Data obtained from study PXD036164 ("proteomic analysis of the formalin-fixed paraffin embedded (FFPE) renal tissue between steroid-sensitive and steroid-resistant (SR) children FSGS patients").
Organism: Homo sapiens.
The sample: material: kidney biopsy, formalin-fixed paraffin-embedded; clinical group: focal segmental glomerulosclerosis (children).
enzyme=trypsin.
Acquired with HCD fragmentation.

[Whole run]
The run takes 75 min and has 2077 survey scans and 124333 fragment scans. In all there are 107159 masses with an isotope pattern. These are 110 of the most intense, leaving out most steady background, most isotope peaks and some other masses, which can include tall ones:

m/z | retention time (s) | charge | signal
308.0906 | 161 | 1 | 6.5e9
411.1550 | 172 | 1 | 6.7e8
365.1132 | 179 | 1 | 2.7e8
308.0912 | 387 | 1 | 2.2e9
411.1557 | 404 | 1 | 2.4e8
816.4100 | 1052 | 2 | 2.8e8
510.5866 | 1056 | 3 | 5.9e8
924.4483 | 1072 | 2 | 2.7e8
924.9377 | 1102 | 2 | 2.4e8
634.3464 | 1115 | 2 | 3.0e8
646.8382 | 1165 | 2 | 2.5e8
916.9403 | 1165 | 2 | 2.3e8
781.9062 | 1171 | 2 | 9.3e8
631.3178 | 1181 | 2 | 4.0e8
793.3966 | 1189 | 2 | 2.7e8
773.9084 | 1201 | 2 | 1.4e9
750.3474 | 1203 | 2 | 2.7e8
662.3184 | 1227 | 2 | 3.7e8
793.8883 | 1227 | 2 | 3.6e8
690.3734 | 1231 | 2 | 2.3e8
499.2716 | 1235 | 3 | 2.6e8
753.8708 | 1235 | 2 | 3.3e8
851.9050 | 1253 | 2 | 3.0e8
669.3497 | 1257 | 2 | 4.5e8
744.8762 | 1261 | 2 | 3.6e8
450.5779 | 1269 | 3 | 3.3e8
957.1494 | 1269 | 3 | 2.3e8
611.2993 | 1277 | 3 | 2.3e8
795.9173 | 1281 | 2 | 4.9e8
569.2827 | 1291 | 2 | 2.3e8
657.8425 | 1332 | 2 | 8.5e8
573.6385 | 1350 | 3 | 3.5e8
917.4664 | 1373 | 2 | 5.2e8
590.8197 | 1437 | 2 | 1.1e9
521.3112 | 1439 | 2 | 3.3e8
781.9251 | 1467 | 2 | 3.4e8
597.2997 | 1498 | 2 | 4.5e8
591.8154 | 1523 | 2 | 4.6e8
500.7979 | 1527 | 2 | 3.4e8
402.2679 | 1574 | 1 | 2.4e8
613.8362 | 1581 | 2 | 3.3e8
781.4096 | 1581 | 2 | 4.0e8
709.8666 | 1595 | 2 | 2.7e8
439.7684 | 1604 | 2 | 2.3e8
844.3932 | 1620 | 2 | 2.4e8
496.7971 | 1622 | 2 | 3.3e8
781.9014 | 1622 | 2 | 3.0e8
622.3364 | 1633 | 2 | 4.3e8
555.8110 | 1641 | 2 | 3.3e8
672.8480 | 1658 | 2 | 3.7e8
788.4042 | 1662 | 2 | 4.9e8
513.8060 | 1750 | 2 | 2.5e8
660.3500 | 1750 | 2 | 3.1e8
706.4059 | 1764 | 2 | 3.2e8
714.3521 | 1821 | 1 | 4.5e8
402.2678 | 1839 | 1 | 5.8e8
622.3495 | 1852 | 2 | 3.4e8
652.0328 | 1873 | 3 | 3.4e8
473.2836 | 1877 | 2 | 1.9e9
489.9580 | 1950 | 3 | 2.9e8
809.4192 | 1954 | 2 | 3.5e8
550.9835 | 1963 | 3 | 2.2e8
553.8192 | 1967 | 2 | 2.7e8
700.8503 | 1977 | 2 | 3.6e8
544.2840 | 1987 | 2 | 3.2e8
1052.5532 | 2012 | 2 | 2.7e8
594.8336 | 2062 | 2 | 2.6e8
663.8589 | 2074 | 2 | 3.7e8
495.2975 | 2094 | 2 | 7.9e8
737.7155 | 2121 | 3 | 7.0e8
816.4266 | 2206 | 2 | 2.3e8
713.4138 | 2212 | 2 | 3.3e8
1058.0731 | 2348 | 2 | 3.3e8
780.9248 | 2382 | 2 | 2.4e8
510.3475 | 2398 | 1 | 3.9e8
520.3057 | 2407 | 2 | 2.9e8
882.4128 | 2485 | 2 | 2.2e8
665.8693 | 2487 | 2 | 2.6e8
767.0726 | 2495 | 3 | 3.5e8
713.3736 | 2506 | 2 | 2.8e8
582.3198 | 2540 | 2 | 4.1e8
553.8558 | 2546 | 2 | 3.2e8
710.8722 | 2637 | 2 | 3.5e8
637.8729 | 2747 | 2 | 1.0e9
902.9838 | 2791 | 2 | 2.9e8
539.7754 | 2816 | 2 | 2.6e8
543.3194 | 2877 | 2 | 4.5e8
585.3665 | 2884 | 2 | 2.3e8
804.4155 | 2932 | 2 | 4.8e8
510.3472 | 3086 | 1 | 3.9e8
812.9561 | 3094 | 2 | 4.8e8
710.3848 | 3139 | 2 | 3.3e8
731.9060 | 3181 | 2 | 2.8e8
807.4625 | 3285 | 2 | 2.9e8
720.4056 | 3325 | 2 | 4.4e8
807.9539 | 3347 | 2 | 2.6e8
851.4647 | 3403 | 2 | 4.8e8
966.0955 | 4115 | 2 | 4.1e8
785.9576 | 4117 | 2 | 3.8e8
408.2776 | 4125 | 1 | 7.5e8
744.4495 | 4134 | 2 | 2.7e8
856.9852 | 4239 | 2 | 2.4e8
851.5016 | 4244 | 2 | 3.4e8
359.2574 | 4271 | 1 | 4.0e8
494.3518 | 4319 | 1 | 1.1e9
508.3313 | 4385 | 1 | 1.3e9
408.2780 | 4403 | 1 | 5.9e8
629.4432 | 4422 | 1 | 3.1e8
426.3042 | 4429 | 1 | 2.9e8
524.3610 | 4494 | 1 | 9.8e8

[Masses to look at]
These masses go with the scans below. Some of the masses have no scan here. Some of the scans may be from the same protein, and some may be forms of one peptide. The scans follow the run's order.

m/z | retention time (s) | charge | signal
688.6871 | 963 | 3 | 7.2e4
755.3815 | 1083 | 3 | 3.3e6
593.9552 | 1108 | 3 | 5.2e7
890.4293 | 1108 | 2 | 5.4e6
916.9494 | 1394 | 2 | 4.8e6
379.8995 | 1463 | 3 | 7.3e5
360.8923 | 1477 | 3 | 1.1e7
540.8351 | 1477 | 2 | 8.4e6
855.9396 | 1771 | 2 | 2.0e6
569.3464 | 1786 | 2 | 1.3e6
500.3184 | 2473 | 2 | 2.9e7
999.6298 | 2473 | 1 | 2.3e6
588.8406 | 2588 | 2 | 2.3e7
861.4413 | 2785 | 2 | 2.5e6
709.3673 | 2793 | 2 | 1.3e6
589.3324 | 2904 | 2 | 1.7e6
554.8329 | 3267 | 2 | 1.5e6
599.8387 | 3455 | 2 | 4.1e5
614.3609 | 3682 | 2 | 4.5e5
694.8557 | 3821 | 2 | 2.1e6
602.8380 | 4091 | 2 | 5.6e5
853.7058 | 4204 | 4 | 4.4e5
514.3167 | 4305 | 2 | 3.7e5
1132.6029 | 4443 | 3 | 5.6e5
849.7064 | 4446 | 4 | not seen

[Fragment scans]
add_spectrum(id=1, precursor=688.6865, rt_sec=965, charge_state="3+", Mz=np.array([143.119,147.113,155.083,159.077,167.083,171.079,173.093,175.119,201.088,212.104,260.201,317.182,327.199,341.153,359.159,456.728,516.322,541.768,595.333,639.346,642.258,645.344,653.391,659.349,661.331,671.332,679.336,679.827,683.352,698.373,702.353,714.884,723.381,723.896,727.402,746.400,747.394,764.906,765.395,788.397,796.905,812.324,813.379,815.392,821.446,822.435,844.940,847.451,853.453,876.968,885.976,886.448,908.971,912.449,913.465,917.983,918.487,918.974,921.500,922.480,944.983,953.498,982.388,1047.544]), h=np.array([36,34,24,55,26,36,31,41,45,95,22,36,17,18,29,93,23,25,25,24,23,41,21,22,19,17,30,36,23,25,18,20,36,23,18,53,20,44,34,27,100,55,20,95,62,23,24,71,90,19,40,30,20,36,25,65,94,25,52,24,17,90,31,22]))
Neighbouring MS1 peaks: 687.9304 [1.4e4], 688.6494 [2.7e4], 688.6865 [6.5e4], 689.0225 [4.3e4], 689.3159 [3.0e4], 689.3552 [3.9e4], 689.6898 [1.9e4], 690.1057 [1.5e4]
ID: GTAELM(ox)QQK(me)EATTEQQLK
Estimated probability: 0.85
Runners-up: nothing close
Annotated peaks: 147.113 = y1 | 155.083 = TA-H2O internal | 159.077 = b2 | 173.093 = TA internal | 201.088 = AE internal | 212.104 = b3-H2O | 260.201 = y2 | 359.159 = b4 | 516.322 = y4 | 595.333 = y10 2+ | 645.344 = y5 | 659.349 = y11 2+ | 714.884 = y12-NH3 2+ | 723.381 = y12 2+ | 746.400 = y6 | 764.906 = y13-CH4SO 2+ | 788.397 = y13-NH3 2+ | 796.905 = y13 2+ | 821.446 = y14-CH4SO 2+ | 844.940 = y14-NH3 2+ | 847.451 = y7 | 853.453 = y14 2+ | 908.971 = y15-H2O 2+ | 918.487 = y8 | 944.983 = y16-NH3 2+ | 953.498 = y16 2+ | 1047.544 = y9

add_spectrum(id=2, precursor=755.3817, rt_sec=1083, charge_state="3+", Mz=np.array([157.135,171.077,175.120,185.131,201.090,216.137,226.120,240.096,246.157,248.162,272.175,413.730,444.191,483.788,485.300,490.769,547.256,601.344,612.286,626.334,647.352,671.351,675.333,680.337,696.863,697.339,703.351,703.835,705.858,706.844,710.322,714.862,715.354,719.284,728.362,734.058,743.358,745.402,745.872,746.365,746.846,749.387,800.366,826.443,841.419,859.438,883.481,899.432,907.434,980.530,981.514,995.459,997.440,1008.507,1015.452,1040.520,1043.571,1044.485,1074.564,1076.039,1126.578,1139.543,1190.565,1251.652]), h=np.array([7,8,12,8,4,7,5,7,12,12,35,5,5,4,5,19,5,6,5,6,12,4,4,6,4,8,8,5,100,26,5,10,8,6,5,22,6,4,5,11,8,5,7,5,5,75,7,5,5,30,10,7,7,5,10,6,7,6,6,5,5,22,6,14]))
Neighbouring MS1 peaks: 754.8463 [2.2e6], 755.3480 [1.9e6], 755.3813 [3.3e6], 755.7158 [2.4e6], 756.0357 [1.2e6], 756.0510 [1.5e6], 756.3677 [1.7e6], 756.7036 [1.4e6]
ID: IASGRPYNPSM(ox)SKPDGWGVTK
Estimated probability: 0.90
Runners-up: nothing close
Annotated peaks: 157.135 = a2 | 185.131 = b2 | 248.162 = y2 | 547.256 = PSM(ox)SK internal | 647.352 = y6 | 703.351 = b13 2+ | 743.358 = b14-NH3 2+ | 745.402 = b7 | 749.387 = precursor-H2O 3+ | 859.438 = b8 | 1008.507 = y19-CH4SO 2+ | 1040.520 = y19 2+ | 1074.564 = y10 | 1076.039 = y20 2+ | 1190.565 = b11

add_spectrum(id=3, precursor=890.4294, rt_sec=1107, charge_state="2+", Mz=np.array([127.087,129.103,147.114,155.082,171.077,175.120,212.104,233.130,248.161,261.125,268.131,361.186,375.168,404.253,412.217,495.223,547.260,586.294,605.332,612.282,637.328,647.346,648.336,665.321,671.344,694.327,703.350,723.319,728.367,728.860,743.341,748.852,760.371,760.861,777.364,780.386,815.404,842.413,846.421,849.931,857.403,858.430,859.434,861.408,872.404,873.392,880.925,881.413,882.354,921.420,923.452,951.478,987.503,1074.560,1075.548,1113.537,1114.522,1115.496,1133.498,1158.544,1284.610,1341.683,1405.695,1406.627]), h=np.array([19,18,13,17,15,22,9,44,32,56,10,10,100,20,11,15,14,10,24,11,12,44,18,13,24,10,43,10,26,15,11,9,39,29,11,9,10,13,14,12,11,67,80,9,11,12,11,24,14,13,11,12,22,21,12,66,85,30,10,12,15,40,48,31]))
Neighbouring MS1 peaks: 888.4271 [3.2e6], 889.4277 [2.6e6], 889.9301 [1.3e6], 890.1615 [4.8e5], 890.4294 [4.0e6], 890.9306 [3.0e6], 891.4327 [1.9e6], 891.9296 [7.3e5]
Compared with scan 2, the neutral mass is about 484.28 Da lighter. Shared peaks include scan 2's y2, y6 and y10. Moved by the same mass: scan 2's b7 to 261.125 (b2 here), b8 to 375.168 (b3 here).
ID: PYNPSM(ox)SKPDGWGVTK
Estimated probability: 0.90
Runners-up: PYNP(ox)SMSKPDGWGVTK, probability 0.05
Annotated peaks (top candidate): 129.103 = y1-H2O | 147.114 = y1 | 212.104 = NP internal | 233.130 = a2 | 248.161 = y2 | 261.125 = b2 | 375.168 = b3 | 404.253 = y4 | 547.260 = PSM(ox)SK internal | 612.282 = PDGWGV internal | 647.346 = y6 | 671.344 = y13-CH4SO 2+ | 703.350 = y13 2+ | 728.367 = y14-CH4SO 2+ | 760.371 = y14 2+ | 842.413 = y8-NH3 | 858.430 = precursor-CH4SO 2+ | 859.434 = y8 | 881.413 = precursor-H2O 2+ | 921.420 = b8 | 1074.560 = y10 | 1115.496 = b10-H2O | 1133.498 = b10 | 1341.683 = y13-CH4SO | 1405.695 = y13

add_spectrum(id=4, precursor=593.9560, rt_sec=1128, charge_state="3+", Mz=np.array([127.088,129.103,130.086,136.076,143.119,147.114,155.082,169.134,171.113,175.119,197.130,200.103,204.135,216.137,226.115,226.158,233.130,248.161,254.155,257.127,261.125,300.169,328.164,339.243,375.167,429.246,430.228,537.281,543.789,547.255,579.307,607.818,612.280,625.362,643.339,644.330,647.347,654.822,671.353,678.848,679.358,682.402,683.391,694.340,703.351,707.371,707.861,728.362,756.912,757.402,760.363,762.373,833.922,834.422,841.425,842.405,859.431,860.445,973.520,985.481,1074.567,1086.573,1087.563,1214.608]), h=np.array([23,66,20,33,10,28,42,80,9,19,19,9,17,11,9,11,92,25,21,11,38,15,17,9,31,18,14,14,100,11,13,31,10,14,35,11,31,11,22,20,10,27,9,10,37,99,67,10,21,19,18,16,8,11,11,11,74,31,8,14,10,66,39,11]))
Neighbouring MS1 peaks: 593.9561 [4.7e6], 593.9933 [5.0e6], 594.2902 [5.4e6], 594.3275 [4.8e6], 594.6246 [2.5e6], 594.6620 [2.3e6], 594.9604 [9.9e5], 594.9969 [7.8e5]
The same neutral mass as scan 3, at another charge and at about the same time. The peaks in common include scan 3's b3, y1, y2, y6, y8, y10, y13 2+ and y14 2+.
ID: PYNPSM(ox)SKPDGWGVTK
Estimated probability: 0.95
Runners-up: nothing close
Annotated peaks: 129.103 = y1-H2O | 130.086 = y1-NH3 | 136.076 = Imm-Y | 147.114 = y1 | 233.130 = a2 | 248.161 = y2 | 261.125 = b2 | 375.167 = b3 | 547.255 = PSM(ox)SK internal | 612.280 = PDGWGV internal | 647.347 = y6 | 654.822 = y12 2+ | 694.340 = y13-H2O 2+ | 703.351 = y13 2+ | 760.363 = y14 2+ | 762.373 = y7 | 841.425 = y8-H2O | 842.405 = y8-NH3 | 859.431 = y8 | 1074.567 = y10

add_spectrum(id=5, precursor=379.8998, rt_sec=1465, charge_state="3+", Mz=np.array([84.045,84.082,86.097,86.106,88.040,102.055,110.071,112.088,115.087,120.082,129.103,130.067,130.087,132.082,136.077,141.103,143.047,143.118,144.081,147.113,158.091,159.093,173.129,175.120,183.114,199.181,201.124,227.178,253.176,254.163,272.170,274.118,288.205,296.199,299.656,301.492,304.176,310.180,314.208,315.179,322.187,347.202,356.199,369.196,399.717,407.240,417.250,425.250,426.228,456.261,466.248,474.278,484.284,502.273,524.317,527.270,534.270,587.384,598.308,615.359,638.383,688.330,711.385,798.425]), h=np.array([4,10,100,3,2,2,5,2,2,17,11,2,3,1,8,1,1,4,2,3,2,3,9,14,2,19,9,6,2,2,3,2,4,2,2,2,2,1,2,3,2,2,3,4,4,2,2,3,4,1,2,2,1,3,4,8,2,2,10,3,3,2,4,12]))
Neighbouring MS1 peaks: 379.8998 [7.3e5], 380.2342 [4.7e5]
ID: ILISLATGH(cam)R
Estimated probability: 0.90
Runners-up: nothing close
Annotated peaks: 86.097 = Imm-L/I | 110.071 = Imm-H | 112.088 = Imm-R-NH3 | 158.091 = y1-NH3 | 173.129 = IS-CO internal | 175.120 = y1 | 183.114 = IS-H2O internal | 199.181 = a2 | 201.124 = IS internal | 227.178 = b2 | 296.199 = LIS-H2O internal | 299.656 = y5 2+ | 314.208 = LIS internal | 356.199 = y6 2+ | 369.196 = y2 | 399.717 = y7 2+ | 426.228 = y3 | 456.261 = y8 2+ | 527.270 = y4 | 598.308 = y5 | 711.385 = y6 | 798.425 = y7

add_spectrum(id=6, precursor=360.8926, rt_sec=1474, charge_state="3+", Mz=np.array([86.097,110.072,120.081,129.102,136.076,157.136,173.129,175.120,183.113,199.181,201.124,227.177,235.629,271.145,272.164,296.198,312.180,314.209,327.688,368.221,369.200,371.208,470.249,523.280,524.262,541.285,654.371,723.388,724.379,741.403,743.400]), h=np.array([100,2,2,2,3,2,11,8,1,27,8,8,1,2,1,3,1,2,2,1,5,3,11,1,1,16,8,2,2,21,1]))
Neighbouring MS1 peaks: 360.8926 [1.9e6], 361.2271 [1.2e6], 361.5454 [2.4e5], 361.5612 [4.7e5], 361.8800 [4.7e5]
Against scan 5, the neutral mass is about 57.02 Da lighter. The peaks in common include scan 5's b2 and y1. Shifted by that mass, divided by the ion's charge: that scan's y2 to 312.180, y3 to 369.200, y4 to 470.249, y5 to 541.285, y5 2+ to 271.145.
ID: ILISLATGHR
Estimated probability: 0.99
Runners-up: nothing close
Annotated peaks: 86.097 = Imm-L/I | 110.072 = Imm-H | 173.129 = IS-CO internal | 175.120 = y1 | 183.113 = IS-H2O internal | 199.181 = a2 | 201.124 = IS internal | 227.177 = b2 | 235.629 = y4 2+ | 271.145 = y5 2+ | 272.164 = SLA internal | 296.198 = LIS-H2O internal | 312.180 = y2 | 314.209 = LIS internal | 327.688 = y6 2+ | 369.200 = y3 | 371.208 = y7 2+ | 470.249 = y4 | 523.280 = y5-H2O | 524.262 = y5-NH3 | 541.285 = y5 | 654.371 = y6 | 723.388 = y7-H2O | 724.379 = y7-NH3 | 741.403 = y7

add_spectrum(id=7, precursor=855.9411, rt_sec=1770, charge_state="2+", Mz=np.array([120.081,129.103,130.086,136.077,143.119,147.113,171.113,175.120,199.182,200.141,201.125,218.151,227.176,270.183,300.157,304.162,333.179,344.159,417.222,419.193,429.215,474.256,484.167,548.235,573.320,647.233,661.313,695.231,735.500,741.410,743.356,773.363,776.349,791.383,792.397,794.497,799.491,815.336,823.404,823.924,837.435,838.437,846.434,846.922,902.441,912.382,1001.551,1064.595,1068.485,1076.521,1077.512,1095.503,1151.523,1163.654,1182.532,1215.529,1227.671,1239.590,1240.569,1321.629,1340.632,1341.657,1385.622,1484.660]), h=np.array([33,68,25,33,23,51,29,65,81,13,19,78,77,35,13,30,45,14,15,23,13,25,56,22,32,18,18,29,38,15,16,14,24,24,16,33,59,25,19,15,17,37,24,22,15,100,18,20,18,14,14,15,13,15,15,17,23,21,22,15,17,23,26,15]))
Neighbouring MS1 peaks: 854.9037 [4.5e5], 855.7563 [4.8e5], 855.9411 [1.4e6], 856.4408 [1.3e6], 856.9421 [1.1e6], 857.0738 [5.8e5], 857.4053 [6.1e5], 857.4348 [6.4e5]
ID: LIVGLM(ox)RPPAYC(triox)DAK
Estimated probability: 0.90
Runners-up: nothing close
Annotated peaks: 129.103 = y1-H2O | 130.086 = y1-NH3 | 136.077 = Imm-Y | 143.119 = GL-CO internal | 147.113 = y1 | 171.113 = GL internal | 199.182 = a2 | 200.141 = y2-H2O | 201.125 = y2-NH3 | 218.151 = y2 | 227.176 = b2 | 270.183 = IVG internal | 333.179 = y3 | 429.215 = PPAY internal | 484.167 = y4 | 647.233 = y5 | 799.491 = b7 | 815.336 = y7 | 846.922 = precursor-H2O 2+ | 912.382 = y8 | 1068.485 = y9 | 1151.523 = y10-CH4SO | 1215.529 = y10 | 1321.629 = y12-CH4SO | 1385.622 = y12

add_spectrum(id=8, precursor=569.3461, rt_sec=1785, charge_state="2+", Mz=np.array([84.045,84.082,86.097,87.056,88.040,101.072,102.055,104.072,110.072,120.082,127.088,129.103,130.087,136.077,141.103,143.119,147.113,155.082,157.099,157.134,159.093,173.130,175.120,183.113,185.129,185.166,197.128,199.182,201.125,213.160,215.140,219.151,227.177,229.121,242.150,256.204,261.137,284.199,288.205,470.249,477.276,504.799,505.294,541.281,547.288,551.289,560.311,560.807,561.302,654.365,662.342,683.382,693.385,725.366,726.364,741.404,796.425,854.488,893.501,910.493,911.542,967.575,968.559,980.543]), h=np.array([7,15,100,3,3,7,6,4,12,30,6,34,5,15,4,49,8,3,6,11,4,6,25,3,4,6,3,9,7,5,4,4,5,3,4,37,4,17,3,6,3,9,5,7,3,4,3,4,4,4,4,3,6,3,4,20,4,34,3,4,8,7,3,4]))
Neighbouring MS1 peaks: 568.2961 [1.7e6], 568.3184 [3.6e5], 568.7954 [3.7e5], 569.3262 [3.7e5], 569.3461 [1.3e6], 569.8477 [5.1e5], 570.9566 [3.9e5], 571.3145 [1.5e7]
Against scan 6, this peptide measures about 57.02 Da heavier. Recurring here: that scan's y1, y4, y5, y6 and y7. Shifted by that mass: that scan's b2 to 284.199.
ID: (cam)-ILISLATGHR
Estimated probability: 0.85
Runners-up: nothing close
Annotated peaks: 86.097 = Imm-L/I | 110.072 = Imm-H | 143.119 = a1 | 157.134 = LA-CO internal | 173.130 = IS-CO internal | 175.120 = y1 | 183.113 = IS-H2O internal | 185.129 = LA internal | 199.182 = LI-CO internal | 201.125 = IS internal | 227.177 = LI internal | 256.204 = a2 | 284.199 = b2 | 470.249 = y4 | 541.281 = y5 | 654.365 = y6 | 741.404 = y7 | 854.488 = y8 | 967.575 = y9

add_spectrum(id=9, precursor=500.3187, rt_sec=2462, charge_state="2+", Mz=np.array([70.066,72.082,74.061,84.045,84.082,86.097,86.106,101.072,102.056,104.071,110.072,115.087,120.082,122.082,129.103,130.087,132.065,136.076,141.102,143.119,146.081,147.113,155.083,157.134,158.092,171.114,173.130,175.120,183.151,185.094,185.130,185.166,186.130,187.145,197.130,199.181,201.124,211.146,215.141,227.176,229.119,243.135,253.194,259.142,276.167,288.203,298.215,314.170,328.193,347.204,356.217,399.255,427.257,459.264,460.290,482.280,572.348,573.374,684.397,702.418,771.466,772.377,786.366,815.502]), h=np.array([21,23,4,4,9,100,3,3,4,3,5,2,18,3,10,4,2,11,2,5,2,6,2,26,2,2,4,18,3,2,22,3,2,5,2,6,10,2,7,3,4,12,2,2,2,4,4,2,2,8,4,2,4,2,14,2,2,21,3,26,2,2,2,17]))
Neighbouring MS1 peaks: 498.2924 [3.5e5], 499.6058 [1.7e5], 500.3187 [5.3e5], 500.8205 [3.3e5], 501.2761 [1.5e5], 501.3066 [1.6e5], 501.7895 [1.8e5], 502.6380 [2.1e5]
ID: ALIEILATR
Estimated probability: 0.99
Runners-up: nothing close
Annotated peaks: 74.061 = Imm-T | 84.045 = Imm-E-H2O | 86.097 = Imm-L/I | 102.056 = Imm-E | 157.134 = a2 | 158.092 = y1-NH3 | 175.120 = y1 | 185.130 = b2 | 199.181 = LI-CO internal | 215.141 = IE-CO internal | 227.176 = LI internal | 243.135 = IE internal | 259.142 = y2-NH3 | 276.167 = y2 | 298.215 = b3 | 347.204 = y3 | 356.217 = LIE internal | 427.257 = b4 | 460.290 = y4 | 573.374 = y5 | 702.418 = y6 | 815.502 = y7

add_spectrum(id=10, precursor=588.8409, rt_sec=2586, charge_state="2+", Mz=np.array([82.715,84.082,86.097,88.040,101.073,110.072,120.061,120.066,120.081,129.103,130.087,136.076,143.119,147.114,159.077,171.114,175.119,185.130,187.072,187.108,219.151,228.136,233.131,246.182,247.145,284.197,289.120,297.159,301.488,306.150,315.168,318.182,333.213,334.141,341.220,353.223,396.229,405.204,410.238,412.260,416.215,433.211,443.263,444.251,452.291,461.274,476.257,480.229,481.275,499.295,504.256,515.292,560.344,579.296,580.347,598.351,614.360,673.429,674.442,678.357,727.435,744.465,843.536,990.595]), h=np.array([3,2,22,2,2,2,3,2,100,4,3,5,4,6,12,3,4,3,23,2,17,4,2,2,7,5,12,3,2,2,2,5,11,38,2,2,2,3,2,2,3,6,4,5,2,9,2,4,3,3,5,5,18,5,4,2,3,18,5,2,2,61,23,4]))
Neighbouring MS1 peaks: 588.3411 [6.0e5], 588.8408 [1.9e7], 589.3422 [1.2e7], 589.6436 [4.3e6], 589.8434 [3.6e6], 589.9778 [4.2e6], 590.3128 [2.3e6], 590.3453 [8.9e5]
ID: DAFVAIVQSVK
Estimated probability: 0.99
Runners-up: nothing close
Annotated peaks: 84.082 = Imm-K-NH3 | 86.097 = Imm-L/I | 88.040 = a1 | 101.073 = Imm-Q | 120.081 = Imm-F | 129.103 = y1-H2O | 130.087 = y1-NH3 | 143.119 = VA-CO internal | 147.114 = y1 | 159.077 = a2 | 171.114 = VA internal | 185.130 = AI internal | 187.072 = b2 | 187.108 = SV internal | 219.151 = FV-CO internal | 228.136 = VQ internal | 246.182 = y2 | 247.145 = FV internal | 284.197 = VAI internal | 297.159 = VQS-H2O internal | 306.150 = a3 | 315.168 = VQS internal | 318.182 = AFV internal | 333.213 = y3 | 334.141 = b3 | 341.220 = IVQ internal | 412.260 = AIVQ internal | 433.211 = b4 | 443.263 = y4-H2O | 444.251 = y4-NH3 | 461.274 = y4 | 560.344 = y5 | 673.429 = y6 | 727.435 = y7-NH3 | 744.465 = y7 | 843.536 = y8 | 990.595 = y9

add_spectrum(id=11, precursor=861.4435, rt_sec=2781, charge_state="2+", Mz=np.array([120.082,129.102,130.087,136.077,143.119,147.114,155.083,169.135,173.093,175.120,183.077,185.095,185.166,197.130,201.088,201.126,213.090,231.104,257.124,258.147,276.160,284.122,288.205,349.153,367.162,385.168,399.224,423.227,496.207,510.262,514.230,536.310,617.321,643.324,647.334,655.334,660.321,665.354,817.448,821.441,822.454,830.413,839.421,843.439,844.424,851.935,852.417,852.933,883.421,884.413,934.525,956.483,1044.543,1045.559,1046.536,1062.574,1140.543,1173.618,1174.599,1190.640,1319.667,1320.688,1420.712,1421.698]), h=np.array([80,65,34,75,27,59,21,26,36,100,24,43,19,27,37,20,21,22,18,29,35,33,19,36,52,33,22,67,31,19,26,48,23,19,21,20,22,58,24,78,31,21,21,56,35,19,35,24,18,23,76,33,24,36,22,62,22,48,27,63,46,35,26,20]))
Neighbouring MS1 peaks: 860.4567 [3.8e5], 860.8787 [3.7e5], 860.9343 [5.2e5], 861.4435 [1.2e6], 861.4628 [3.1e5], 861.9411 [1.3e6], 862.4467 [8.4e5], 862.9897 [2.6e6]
ID: EATTEQQLK(fo)ELFEK
Estimated probability: 0.90
Runners-up: nothing close
Annotated peaks: 120.082 = Imm-F | 129.102 = y1-H2O | 130.087 = y1-NH3 | 147.114 = y1 | 173.093 = a2 | 183.077 = b2-H2O | 201.088 = b2 | 257.124 = QQ internal | 258.147 = y2-H2O | 276.160 = y2 | 284.122 = b3-H2O | 385.168 = b4-H2O | 399.224 = LK(fo)E internal | 423.227 = y3 | 536.310 = y4 | 647.334 = y5-H2O | 665.354 = y5 | 821.441 = y6 | 852.417 = precursor-H2O 2+ | 852.933 = precursor-NH3 2+ | 883.421 = b8-H2O | 884.413 = b8-NH3 | 934.525 = y7 | 1045.559 = y8-NH3 | 1062.574 = y8 | 1173.618 = y9-NH3 | 1190.640 = y9 | 1319.667 = y10 | 1420.712 = y11

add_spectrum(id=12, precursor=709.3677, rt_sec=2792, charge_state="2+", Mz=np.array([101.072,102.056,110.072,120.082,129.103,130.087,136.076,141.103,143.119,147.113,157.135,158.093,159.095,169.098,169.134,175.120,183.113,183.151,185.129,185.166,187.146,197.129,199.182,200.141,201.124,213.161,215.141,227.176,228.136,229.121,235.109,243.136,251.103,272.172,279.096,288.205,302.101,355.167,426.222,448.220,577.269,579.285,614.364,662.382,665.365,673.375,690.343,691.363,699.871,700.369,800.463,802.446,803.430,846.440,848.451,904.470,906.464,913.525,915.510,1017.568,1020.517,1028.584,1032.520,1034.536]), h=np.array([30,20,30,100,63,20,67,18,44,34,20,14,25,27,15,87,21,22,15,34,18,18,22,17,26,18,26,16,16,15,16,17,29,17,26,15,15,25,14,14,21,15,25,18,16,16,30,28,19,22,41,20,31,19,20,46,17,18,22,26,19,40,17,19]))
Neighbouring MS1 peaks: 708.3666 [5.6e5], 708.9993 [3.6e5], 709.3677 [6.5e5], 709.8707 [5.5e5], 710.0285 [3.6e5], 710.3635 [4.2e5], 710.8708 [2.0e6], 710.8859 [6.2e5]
ID: EGDVLTLLESE(cam)R
Estimated probability: 0.70
Runners-up: nothing close
Annotated peaks: 102.056 = a1 | 158.093 = y1-NH3 | 175.120 = y1 | 302.101 = b3 | 448.220 = y3 | 577.269 = y4 | 690.343 = y5 | 700.369 = precursor-H2O 2+ | 803.430 = y6 | 904.470 = y7 | 1017.568 = y8

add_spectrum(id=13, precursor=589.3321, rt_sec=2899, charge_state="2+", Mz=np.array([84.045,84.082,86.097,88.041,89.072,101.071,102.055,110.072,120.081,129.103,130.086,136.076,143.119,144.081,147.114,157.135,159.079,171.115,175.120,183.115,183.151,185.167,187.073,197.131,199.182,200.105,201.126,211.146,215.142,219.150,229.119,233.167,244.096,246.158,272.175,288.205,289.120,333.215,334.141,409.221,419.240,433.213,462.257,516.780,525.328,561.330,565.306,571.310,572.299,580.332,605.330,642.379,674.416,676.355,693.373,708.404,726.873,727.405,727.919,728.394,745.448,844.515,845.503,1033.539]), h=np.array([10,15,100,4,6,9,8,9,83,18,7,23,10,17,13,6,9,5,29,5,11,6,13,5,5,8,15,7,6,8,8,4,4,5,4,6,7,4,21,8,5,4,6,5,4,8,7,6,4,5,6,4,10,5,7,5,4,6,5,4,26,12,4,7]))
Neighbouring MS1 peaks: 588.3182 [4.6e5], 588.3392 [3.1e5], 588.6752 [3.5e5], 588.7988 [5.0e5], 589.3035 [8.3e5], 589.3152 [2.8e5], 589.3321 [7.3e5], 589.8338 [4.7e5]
Compared with scan 10, the neutral mass is about 0.98 Da heavier. Shared peaks include that scan's b2, b3, b4, y1 and y3. Moved by the same mass: that scan's y4 to 462.257, y5 to 561.330, y6 to 674.416, y7 to 745.448, y8 to 844.515.
ID: DAFVAIVQ(deam)SVK
Estimated probability: 0.99
Runners-up: nothing close
Annotated peaks: 84.082 = Imm-K-NH3 | 86.097 = Imm-L/I | 88.041 = a1 | 120.081 = Imm-F | 129.103 = y1-H2O | 130.086 = y1-NH3 | 143.119 = VA-CO internal | 147.114 = y1 | 159.079 = a2 | 171.115 = VA internal | 187.073 = b2 | 201.126 = VQ(deam)-CO internal | 229.119 = VQ(deam) internal | 333.215 = y3 | 334.141 = b3 | 433.213 = b4 | 462.257 = y4 | 561.330 = y5 | 580.332 = precursor-H2O 2+ | 674.416 = y6 | 745.448 = y7 | 844.515 = y8

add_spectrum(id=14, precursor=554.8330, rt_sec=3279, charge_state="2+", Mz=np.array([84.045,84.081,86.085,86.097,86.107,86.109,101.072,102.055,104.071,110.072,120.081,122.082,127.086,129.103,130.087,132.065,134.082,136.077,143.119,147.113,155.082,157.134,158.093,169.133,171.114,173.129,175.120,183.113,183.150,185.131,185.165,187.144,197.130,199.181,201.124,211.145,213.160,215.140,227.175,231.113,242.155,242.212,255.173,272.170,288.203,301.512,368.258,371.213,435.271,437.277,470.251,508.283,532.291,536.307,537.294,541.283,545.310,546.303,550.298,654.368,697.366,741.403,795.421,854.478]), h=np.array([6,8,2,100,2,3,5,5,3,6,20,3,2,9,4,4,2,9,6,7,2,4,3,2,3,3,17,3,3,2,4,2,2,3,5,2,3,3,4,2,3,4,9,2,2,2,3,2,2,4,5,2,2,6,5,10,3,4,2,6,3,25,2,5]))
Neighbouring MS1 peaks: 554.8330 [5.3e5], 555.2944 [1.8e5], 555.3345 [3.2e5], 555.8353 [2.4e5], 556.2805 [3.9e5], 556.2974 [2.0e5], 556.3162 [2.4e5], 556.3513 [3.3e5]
Against scan 6, the neutral mass is about 28.00 Da heavier. Recurring here: that scan's y1, y4, y5, y6 and y7. Moved by the same mass: that scan's b2 to 255.173.
ID: (fo)-ILISLATGHR
Estimated probability: 0.90
Runners-up: nothing close
Annotated peaks: 86.097 = Imm-L/I | 110.072 = Imm-H | 157.134 = LA-CO internal | 158.093 = y1-NH3 | 173.129 = IS-CO internal | 175.120 = y1 | 183.113 = IS-H2O internal | 185.131 = LA internal | 201.124 = IS internal | 227.175 = a2 | 255.173 = b2 | 368.258 = b3 | 437.277 = b4-H2O | 470.251 = y4 | 541.283 = y5 | 654.368 = y6 | 741.403 = y7 | 854.478 = y8

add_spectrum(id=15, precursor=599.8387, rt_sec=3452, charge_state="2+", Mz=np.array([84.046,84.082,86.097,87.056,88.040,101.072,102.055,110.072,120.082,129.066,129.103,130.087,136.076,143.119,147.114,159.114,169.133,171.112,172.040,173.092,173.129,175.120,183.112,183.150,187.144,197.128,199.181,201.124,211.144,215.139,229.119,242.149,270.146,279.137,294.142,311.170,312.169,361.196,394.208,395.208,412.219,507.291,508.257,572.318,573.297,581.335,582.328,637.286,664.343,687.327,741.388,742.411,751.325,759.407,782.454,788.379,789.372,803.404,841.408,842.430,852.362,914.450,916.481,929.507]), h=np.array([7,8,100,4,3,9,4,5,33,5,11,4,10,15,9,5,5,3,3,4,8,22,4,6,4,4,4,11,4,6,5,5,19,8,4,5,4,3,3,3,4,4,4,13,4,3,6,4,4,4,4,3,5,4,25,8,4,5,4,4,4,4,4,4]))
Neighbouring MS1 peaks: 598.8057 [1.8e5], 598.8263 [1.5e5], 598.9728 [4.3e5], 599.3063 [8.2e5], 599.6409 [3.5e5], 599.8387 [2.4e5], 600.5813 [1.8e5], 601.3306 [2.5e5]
ID: (fo)-LQFPLPTAQR
Estimated probability: 0.35
Runners-up: nothing close
Annotated peaks: 84.046 = Imm-Q-NH3 | 86.097 = Imm-L/I | 101.072 = Imm-Q | 120.082 = Imm-F | 173.092 = TA internal | 175.120 = y1 | 183.150 = PL-CO internal | 211.144 = PL internal | 242.149 = a2 | 270.146 = b2 | 572.318 = y5 | 782.454 = y7

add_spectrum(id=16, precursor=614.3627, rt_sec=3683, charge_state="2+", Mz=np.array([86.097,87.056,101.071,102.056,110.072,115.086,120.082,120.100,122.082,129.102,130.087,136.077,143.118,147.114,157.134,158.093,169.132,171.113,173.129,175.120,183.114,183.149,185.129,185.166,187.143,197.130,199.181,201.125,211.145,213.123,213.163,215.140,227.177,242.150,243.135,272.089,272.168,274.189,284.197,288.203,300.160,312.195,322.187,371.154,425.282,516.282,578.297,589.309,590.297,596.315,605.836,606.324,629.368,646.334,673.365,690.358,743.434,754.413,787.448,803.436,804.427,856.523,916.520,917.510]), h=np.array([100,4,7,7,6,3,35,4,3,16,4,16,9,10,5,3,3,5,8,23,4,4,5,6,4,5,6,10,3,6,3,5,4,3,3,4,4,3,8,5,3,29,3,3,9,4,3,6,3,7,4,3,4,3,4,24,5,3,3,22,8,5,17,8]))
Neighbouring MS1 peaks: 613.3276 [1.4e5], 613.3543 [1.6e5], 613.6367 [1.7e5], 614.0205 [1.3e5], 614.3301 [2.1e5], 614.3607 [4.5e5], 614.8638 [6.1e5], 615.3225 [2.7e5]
ID: (fo)-LAVLITNSNVR
Estimated probability: 0.85
Runners-up: nothing close
Annotated peaks: 86.097 = Imm-L/I | 87.056 = Imm-N | 143.118 = AV-CO internal | 158.093 = y1-NH3 | 171.113 = AV internal | 175.120 = y1 | 185.129 = a2 | 185.166 = VL-CO internal | 197.130 = IT-H2O internal | 199.181 = LI-CO internal | 213.123 = b2 | 213.163 = VL internal | 215.140 = IT internal | 227.177 = LI internal | 274.189 = y2 | 284.197 = a3 | 312.195 = b3 | 425.282 = b4 | 589.309 = y5 | 690.358 = y6 | 803.436 = y7 | 916.520 = y8

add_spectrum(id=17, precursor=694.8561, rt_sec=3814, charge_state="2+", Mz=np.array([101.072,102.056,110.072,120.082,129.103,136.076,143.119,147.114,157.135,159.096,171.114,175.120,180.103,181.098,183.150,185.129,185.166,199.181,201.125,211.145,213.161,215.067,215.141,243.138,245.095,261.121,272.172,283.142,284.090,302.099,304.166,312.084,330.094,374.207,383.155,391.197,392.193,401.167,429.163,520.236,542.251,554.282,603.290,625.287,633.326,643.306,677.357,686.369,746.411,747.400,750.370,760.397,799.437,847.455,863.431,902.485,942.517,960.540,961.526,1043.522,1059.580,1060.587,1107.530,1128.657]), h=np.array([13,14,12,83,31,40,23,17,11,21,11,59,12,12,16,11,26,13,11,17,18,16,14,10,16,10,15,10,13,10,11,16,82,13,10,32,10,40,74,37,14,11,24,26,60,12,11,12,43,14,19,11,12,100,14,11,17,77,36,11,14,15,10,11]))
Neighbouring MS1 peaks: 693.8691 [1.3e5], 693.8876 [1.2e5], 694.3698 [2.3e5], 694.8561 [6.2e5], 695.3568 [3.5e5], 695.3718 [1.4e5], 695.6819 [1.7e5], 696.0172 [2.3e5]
ID: (fo)-EGDVLTLLESER
Estimated probability: 0.90
Runners-up: nothing close
Annotated peaks: 102.056 = Imm-E | 175.120 = y1 | 185.166 = VL-CO internal | 213.161 = VL internal | 215.067 = b2 | 215.141 = LT internal | 302.099 = a3 | 304.166 = y2 | 312.084 = b3-H2O | 330.094 = b3 | 391.197 = y3 | 401.167 = a4 | 429.163 = b4 | 520.236 = y4 | 542.251 = b5 | 625.287 = b6-H2O | 633.326 = y5 | 643.306 = b6 | 746.411 = y6 | 847.455 = y7 | 942.517 = y8-H2O | 960.540 = y8

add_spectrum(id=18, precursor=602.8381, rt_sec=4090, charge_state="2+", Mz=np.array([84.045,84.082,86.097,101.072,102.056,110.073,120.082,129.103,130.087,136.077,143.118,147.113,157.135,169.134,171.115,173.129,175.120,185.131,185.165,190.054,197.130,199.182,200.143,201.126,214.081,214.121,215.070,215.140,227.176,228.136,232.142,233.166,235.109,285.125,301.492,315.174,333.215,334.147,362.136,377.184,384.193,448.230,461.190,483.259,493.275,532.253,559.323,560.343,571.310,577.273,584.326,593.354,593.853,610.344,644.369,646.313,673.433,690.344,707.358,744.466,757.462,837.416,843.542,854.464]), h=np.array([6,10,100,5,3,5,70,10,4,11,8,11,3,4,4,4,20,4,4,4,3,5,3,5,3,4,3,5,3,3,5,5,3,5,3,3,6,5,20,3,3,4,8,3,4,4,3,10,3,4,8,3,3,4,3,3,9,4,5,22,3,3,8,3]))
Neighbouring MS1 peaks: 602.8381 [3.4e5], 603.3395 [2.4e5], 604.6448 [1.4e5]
Relative to scan 10, this peptide measures about 27.99 Da heavier. The peaks in common include scan 10's y1, y3, y5, y6, y7 and y8. Moved by the same mass: that scan's b2 to 215.070, b3 to 362.136.
ID: (fo)-DAFVAIVQSVK
Estimated probability: 0.85
Runners-up: nothing close
Annotated peaks: 84.045 = Imm-Q-NH3 | 84.082 = Imm-K-NH3 | 86.097 = Imm-L/I | 101.072 = Imm-Q | 120.082 = Imm-F | 129.103 = y1-H2O | 130.087 = y1-NH3 | 143.118 = VA-CO internal | 147.113 = y1 | 157.135 = AI-CO internal | 171.115 = VA internal | 185.131 = AI internal | 200.143 = VQ-CO internal | 215.070 = b2 | 228.136 = VQ internal | 333.215 = y3 | 334.147 = a3 | 362.136 = b3 | 560.343 = y5 | 673.433 = y6 | 744.466 = y7 | 843.542 = y8

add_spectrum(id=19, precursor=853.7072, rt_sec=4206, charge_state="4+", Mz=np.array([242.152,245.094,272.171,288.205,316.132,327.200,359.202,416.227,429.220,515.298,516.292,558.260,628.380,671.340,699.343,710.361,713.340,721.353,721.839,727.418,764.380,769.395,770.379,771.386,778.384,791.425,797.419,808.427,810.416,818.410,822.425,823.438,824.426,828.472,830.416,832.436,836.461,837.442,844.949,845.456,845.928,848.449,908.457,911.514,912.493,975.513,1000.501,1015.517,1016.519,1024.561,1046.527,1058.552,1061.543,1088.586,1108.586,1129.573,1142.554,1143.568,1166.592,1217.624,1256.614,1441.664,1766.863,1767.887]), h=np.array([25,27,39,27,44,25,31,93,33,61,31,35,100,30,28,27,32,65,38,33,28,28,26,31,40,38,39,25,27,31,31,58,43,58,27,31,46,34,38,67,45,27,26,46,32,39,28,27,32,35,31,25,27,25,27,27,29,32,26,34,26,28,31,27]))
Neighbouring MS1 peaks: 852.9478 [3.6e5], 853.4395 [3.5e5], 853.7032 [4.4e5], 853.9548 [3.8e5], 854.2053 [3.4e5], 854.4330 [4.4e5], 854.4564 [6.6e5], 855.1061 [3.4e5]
ID: VNLIGEHTDYNQGLVLPM(ox)ALELM(ox)TVLVGSPR
Estimated probability: 0.90
Runners-up: nothing close
Annotated peaks: 272.171 = y2 | 316.132 = PM(ox)A internal | 327.200 = b3 | 359.202 = y3 | 416.227 = y4 | 429.220 = LPM(ox)A internal | 515.298 = y5 | 558.260 = PM(ox)ALE internal | 628.380 = y6 | 721.353 = b13 2+ | 818.410 = b15-H2O 2+ | 823.438 = y15 2+ | 975.513 = y9 | 1142.554 = b10 | 1256.614 = b11 | 1441.664 = b13

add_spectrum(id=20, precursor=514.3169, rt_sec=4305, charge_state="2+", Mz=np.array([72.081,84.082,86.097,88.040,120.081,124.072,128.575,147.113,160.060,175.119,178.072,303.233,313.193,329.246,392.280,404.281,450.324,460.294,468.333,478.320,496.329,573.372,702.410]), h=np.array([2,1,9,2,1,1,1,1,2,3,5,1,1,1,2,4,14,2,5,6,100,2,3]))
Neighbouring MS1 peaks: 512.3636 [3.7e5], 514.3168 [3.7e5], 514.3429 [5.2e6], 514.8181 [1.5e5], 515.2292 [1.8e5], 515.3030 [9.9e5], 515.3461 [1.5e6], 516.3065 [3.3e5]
ID: (fo)-ALIEILATR
Estimated probability: 0.40
Runners-up: nothing close
Annotated peaks: 86.097 = Imm-L/I | 175.119 = y1 | 460.294 = y4 | 573.372 = y5 | 702.410 = y6

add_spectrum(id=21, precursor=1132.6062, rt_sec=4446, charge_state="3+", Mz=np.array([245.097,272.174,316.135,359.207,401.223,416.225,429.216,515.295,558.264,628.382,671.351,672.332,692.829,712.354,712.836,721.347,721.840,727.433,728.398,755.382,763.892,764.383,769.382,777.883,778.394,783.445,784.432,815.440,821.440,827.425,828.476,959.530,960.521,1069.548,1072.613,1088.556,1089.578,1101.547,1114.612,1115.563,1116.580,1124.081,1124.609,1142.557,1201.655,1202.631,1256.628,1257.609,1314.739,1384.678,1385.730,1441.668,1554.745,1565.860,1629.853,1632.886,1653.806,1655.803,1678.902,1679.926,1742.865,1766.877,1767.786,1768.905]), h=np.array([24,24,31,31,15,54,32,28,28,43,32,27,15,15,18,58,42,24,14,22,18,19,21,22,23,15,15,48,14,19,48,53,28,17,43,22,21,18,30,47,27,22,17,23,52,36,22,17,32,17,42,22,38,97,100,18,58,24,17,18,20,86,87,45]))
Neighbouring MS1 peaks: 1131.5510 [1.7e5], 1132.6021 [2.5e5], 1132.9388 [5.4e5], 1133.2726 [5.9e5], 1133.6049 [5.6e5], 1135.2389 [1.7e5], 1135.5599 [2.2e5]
Relative to scan 19, this peptide measures about 16.00 Da lighter. Recurring here: that scan's b10, b13, b13 2+, y2, y3, y4, y5 and y6. Shifted by that mass, divided by the ion's charge: scan 19's y9 to 959.530, y15 2+ to 815.440.
ID: VNLIGEHTDYNQGLVLPM(ox)ALELMTVLVGSPR
Estimated probability: 0.99
Runners-up: nothing close
Annotated peaks: 245.097 = PM(ox) internal | 272.174 = y2 | 316.135 = PM(ox)A internal | 359.207 = y3 | 416.225 = y4 | 429.216 = LPM(ox)A internal | 515.295 = y5 | 628.382 = y6 | 692.829 = b12 2+ | 712.836 = b13-NH3 2+ | 721.347 = b13 2+ | 727.433 = y7 | 769.382 = b14-NH3 2+ | 777.883 = b14 2+ | 783.445 = y15-CH4SO 2+ | 815.440 = y15 2+ | 827.425 = b15 2+ | 959.530 = y9 | 1072.613 = y10 | 1142.557 = b10 | 1201.655 = y11 | 1314.739 = y12 | 1384.678 = b25 2+ | 1385.730 = y25 2+ | 1441.668 = b13 | 1554.745 = b14 | 1629.853 = y15 | 1653.806 = b15 | 1766.877 = b16

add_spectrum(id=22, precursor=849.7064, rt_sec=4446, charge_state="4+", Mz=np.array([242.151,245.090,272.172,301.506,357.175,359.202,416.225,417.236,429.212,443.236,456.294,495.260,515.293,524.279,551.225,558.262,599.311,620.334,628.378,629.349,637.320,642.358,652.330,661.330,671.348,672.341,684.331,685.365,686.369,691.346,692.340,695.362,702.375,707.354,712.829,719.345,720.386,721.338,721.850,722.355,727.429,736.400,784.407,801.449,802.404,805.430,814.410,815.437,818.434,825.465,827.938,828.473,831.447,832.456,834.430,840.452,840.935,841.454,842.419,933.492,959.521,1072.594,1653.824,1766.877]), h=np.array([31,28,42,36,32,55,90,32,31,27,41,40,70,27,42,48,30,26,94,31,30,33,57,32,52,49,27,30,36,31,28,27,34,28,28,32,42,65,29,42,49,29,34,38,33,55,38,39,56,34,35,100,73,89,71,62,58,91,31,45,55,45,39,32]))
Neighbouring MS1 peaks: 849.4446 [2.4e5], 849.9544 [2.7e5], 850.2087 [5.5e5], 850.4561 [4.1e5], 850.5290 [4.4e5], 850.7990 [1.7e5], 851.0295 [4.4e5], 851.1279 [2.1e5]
Same neutral mass as scan 21, in a different charge state and at about the same time. The peaks in common include that scan's b16, y2, y3, y4, y5, y6, y9 and y15 2+.
ID: VNLIGEHTDYNQGLVLPM(ox)ALELMTVLVGSPR
Estimated probability: 0.75
Runners-up: VNLIGEHTDYNQGLVLPMALELM(ox)TVLVGSPR, probability 0.10
Annotated peaks (top candidate): 272.172 = y2 | 359.202 = y3 | 416.225 = y4 | 515.293 = y5 | 558.262 = PM(ox)ALE internal | 628.378 = y6 | 712.829 = b13-NH3 2+ | 721.338 = b13 2+ | 815.437 = y15 2+ | 959.521 = y9 | 1653.824 = b15 | 1766.877 = b16

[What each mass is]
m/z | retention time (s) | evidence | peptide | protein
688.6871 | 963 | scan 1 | GTAELM(ox)QQK(me)EATTEQQLK | BHMT
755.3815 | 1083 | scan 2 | IASGRPYNPSM(ox)SKPDGWGVTK | BHMT
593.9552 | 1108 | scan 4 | PYNPSM(ox)SKPDGWGVTK | BHMT
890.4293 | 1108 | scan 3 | PYNPSM(ox)SKPDGWGVTK (site uncertain) | BHMT
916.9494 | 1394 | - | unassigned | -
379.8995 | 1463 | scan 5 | ILISLATGH(cam)R | ANXA6
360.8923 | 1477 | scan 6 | ILISLATGHR | ANXA6
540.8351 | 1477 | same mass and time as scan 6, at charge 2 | ILISLATGHR | ANXA6
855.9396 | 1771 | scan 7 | LIVGLM(ox)RPPAYC(triox)DAK | ANXA6
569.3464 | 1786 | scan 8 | (cam)-ILISLATGHR | ANXA6
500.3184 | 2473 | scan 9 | ALIEILATR | ANXA6
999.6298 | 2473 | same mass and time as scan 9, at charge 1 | ALIEILATR | ANXA6
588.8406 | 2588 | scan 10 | DAFVAIVQSVK | ANXA6
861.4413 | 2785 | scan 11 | EATTEQQLK(fo)ELFEK | BHMT
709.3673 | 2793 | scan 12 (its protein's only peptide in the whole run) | EGDVLTLLESE(cam)R (uncertain) | RPS28, if the peptide is right (rests on one peptide)
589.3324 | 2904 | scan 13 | DAFVAIVQ(deam)SVK | ANXA6
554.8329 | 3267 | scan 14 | (fo)-ILISLATGHR | ANXA6
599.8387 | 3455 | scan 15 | (fo)-LQFPLPTAQR (only a guess) | GALK1, if the peptide is right
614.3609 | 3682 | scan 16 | (fo)-LAVLITNSNVR | GALK1
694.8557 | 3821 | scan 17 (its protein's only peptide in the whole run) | (fo)-EGDVLTLLESER | RPS28 (rests on one peptide)
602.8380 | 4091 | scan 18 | (fo)-DAFVAIVQSVK | ANXA6
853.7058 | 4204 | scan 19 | VNLIGEHTDYNQGLVLPM(ox)ALELM(ox)TVLVGSPR | GALK1
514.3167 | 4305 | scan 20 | (fo)-ALIEILATR (only a guess) | ANXA6, if the peptide is right
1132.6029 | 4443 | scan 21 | VNLIGEHTDYNQGLVLPM(ox)ALELMTVLVGSPR | GALK1
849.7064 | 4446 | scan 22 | VNLIGEHTDYNQGLVLPM(ox)ALELMTVLVGSPR (site uncertain) | GALK1

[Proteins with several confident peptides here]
- Scans 1, 2, 3, 4 and 11: 4 peptides of Betaine--homocysteine S-methyltransferase 1 (BHMT, Q93088). These scans cover residues 357-400 of its 406 residues.
- Scans 5, 6, 7, 8, 9, 10, 13, 14 and 18: 4 peptides of Annexin A6 (ANXA6, P08133). These scans cover residues 85-99, 457-465, 500-509 and 588-598 of its 673 residues. Scan 20 may belong here too.
- Scans 16, 19, 21 and 22: 2 peptides of Galactokinase (GALK1, P51570). These scans cover residues 38-68 and 218-228 of its 392 residues. Scan 15 may belong here too.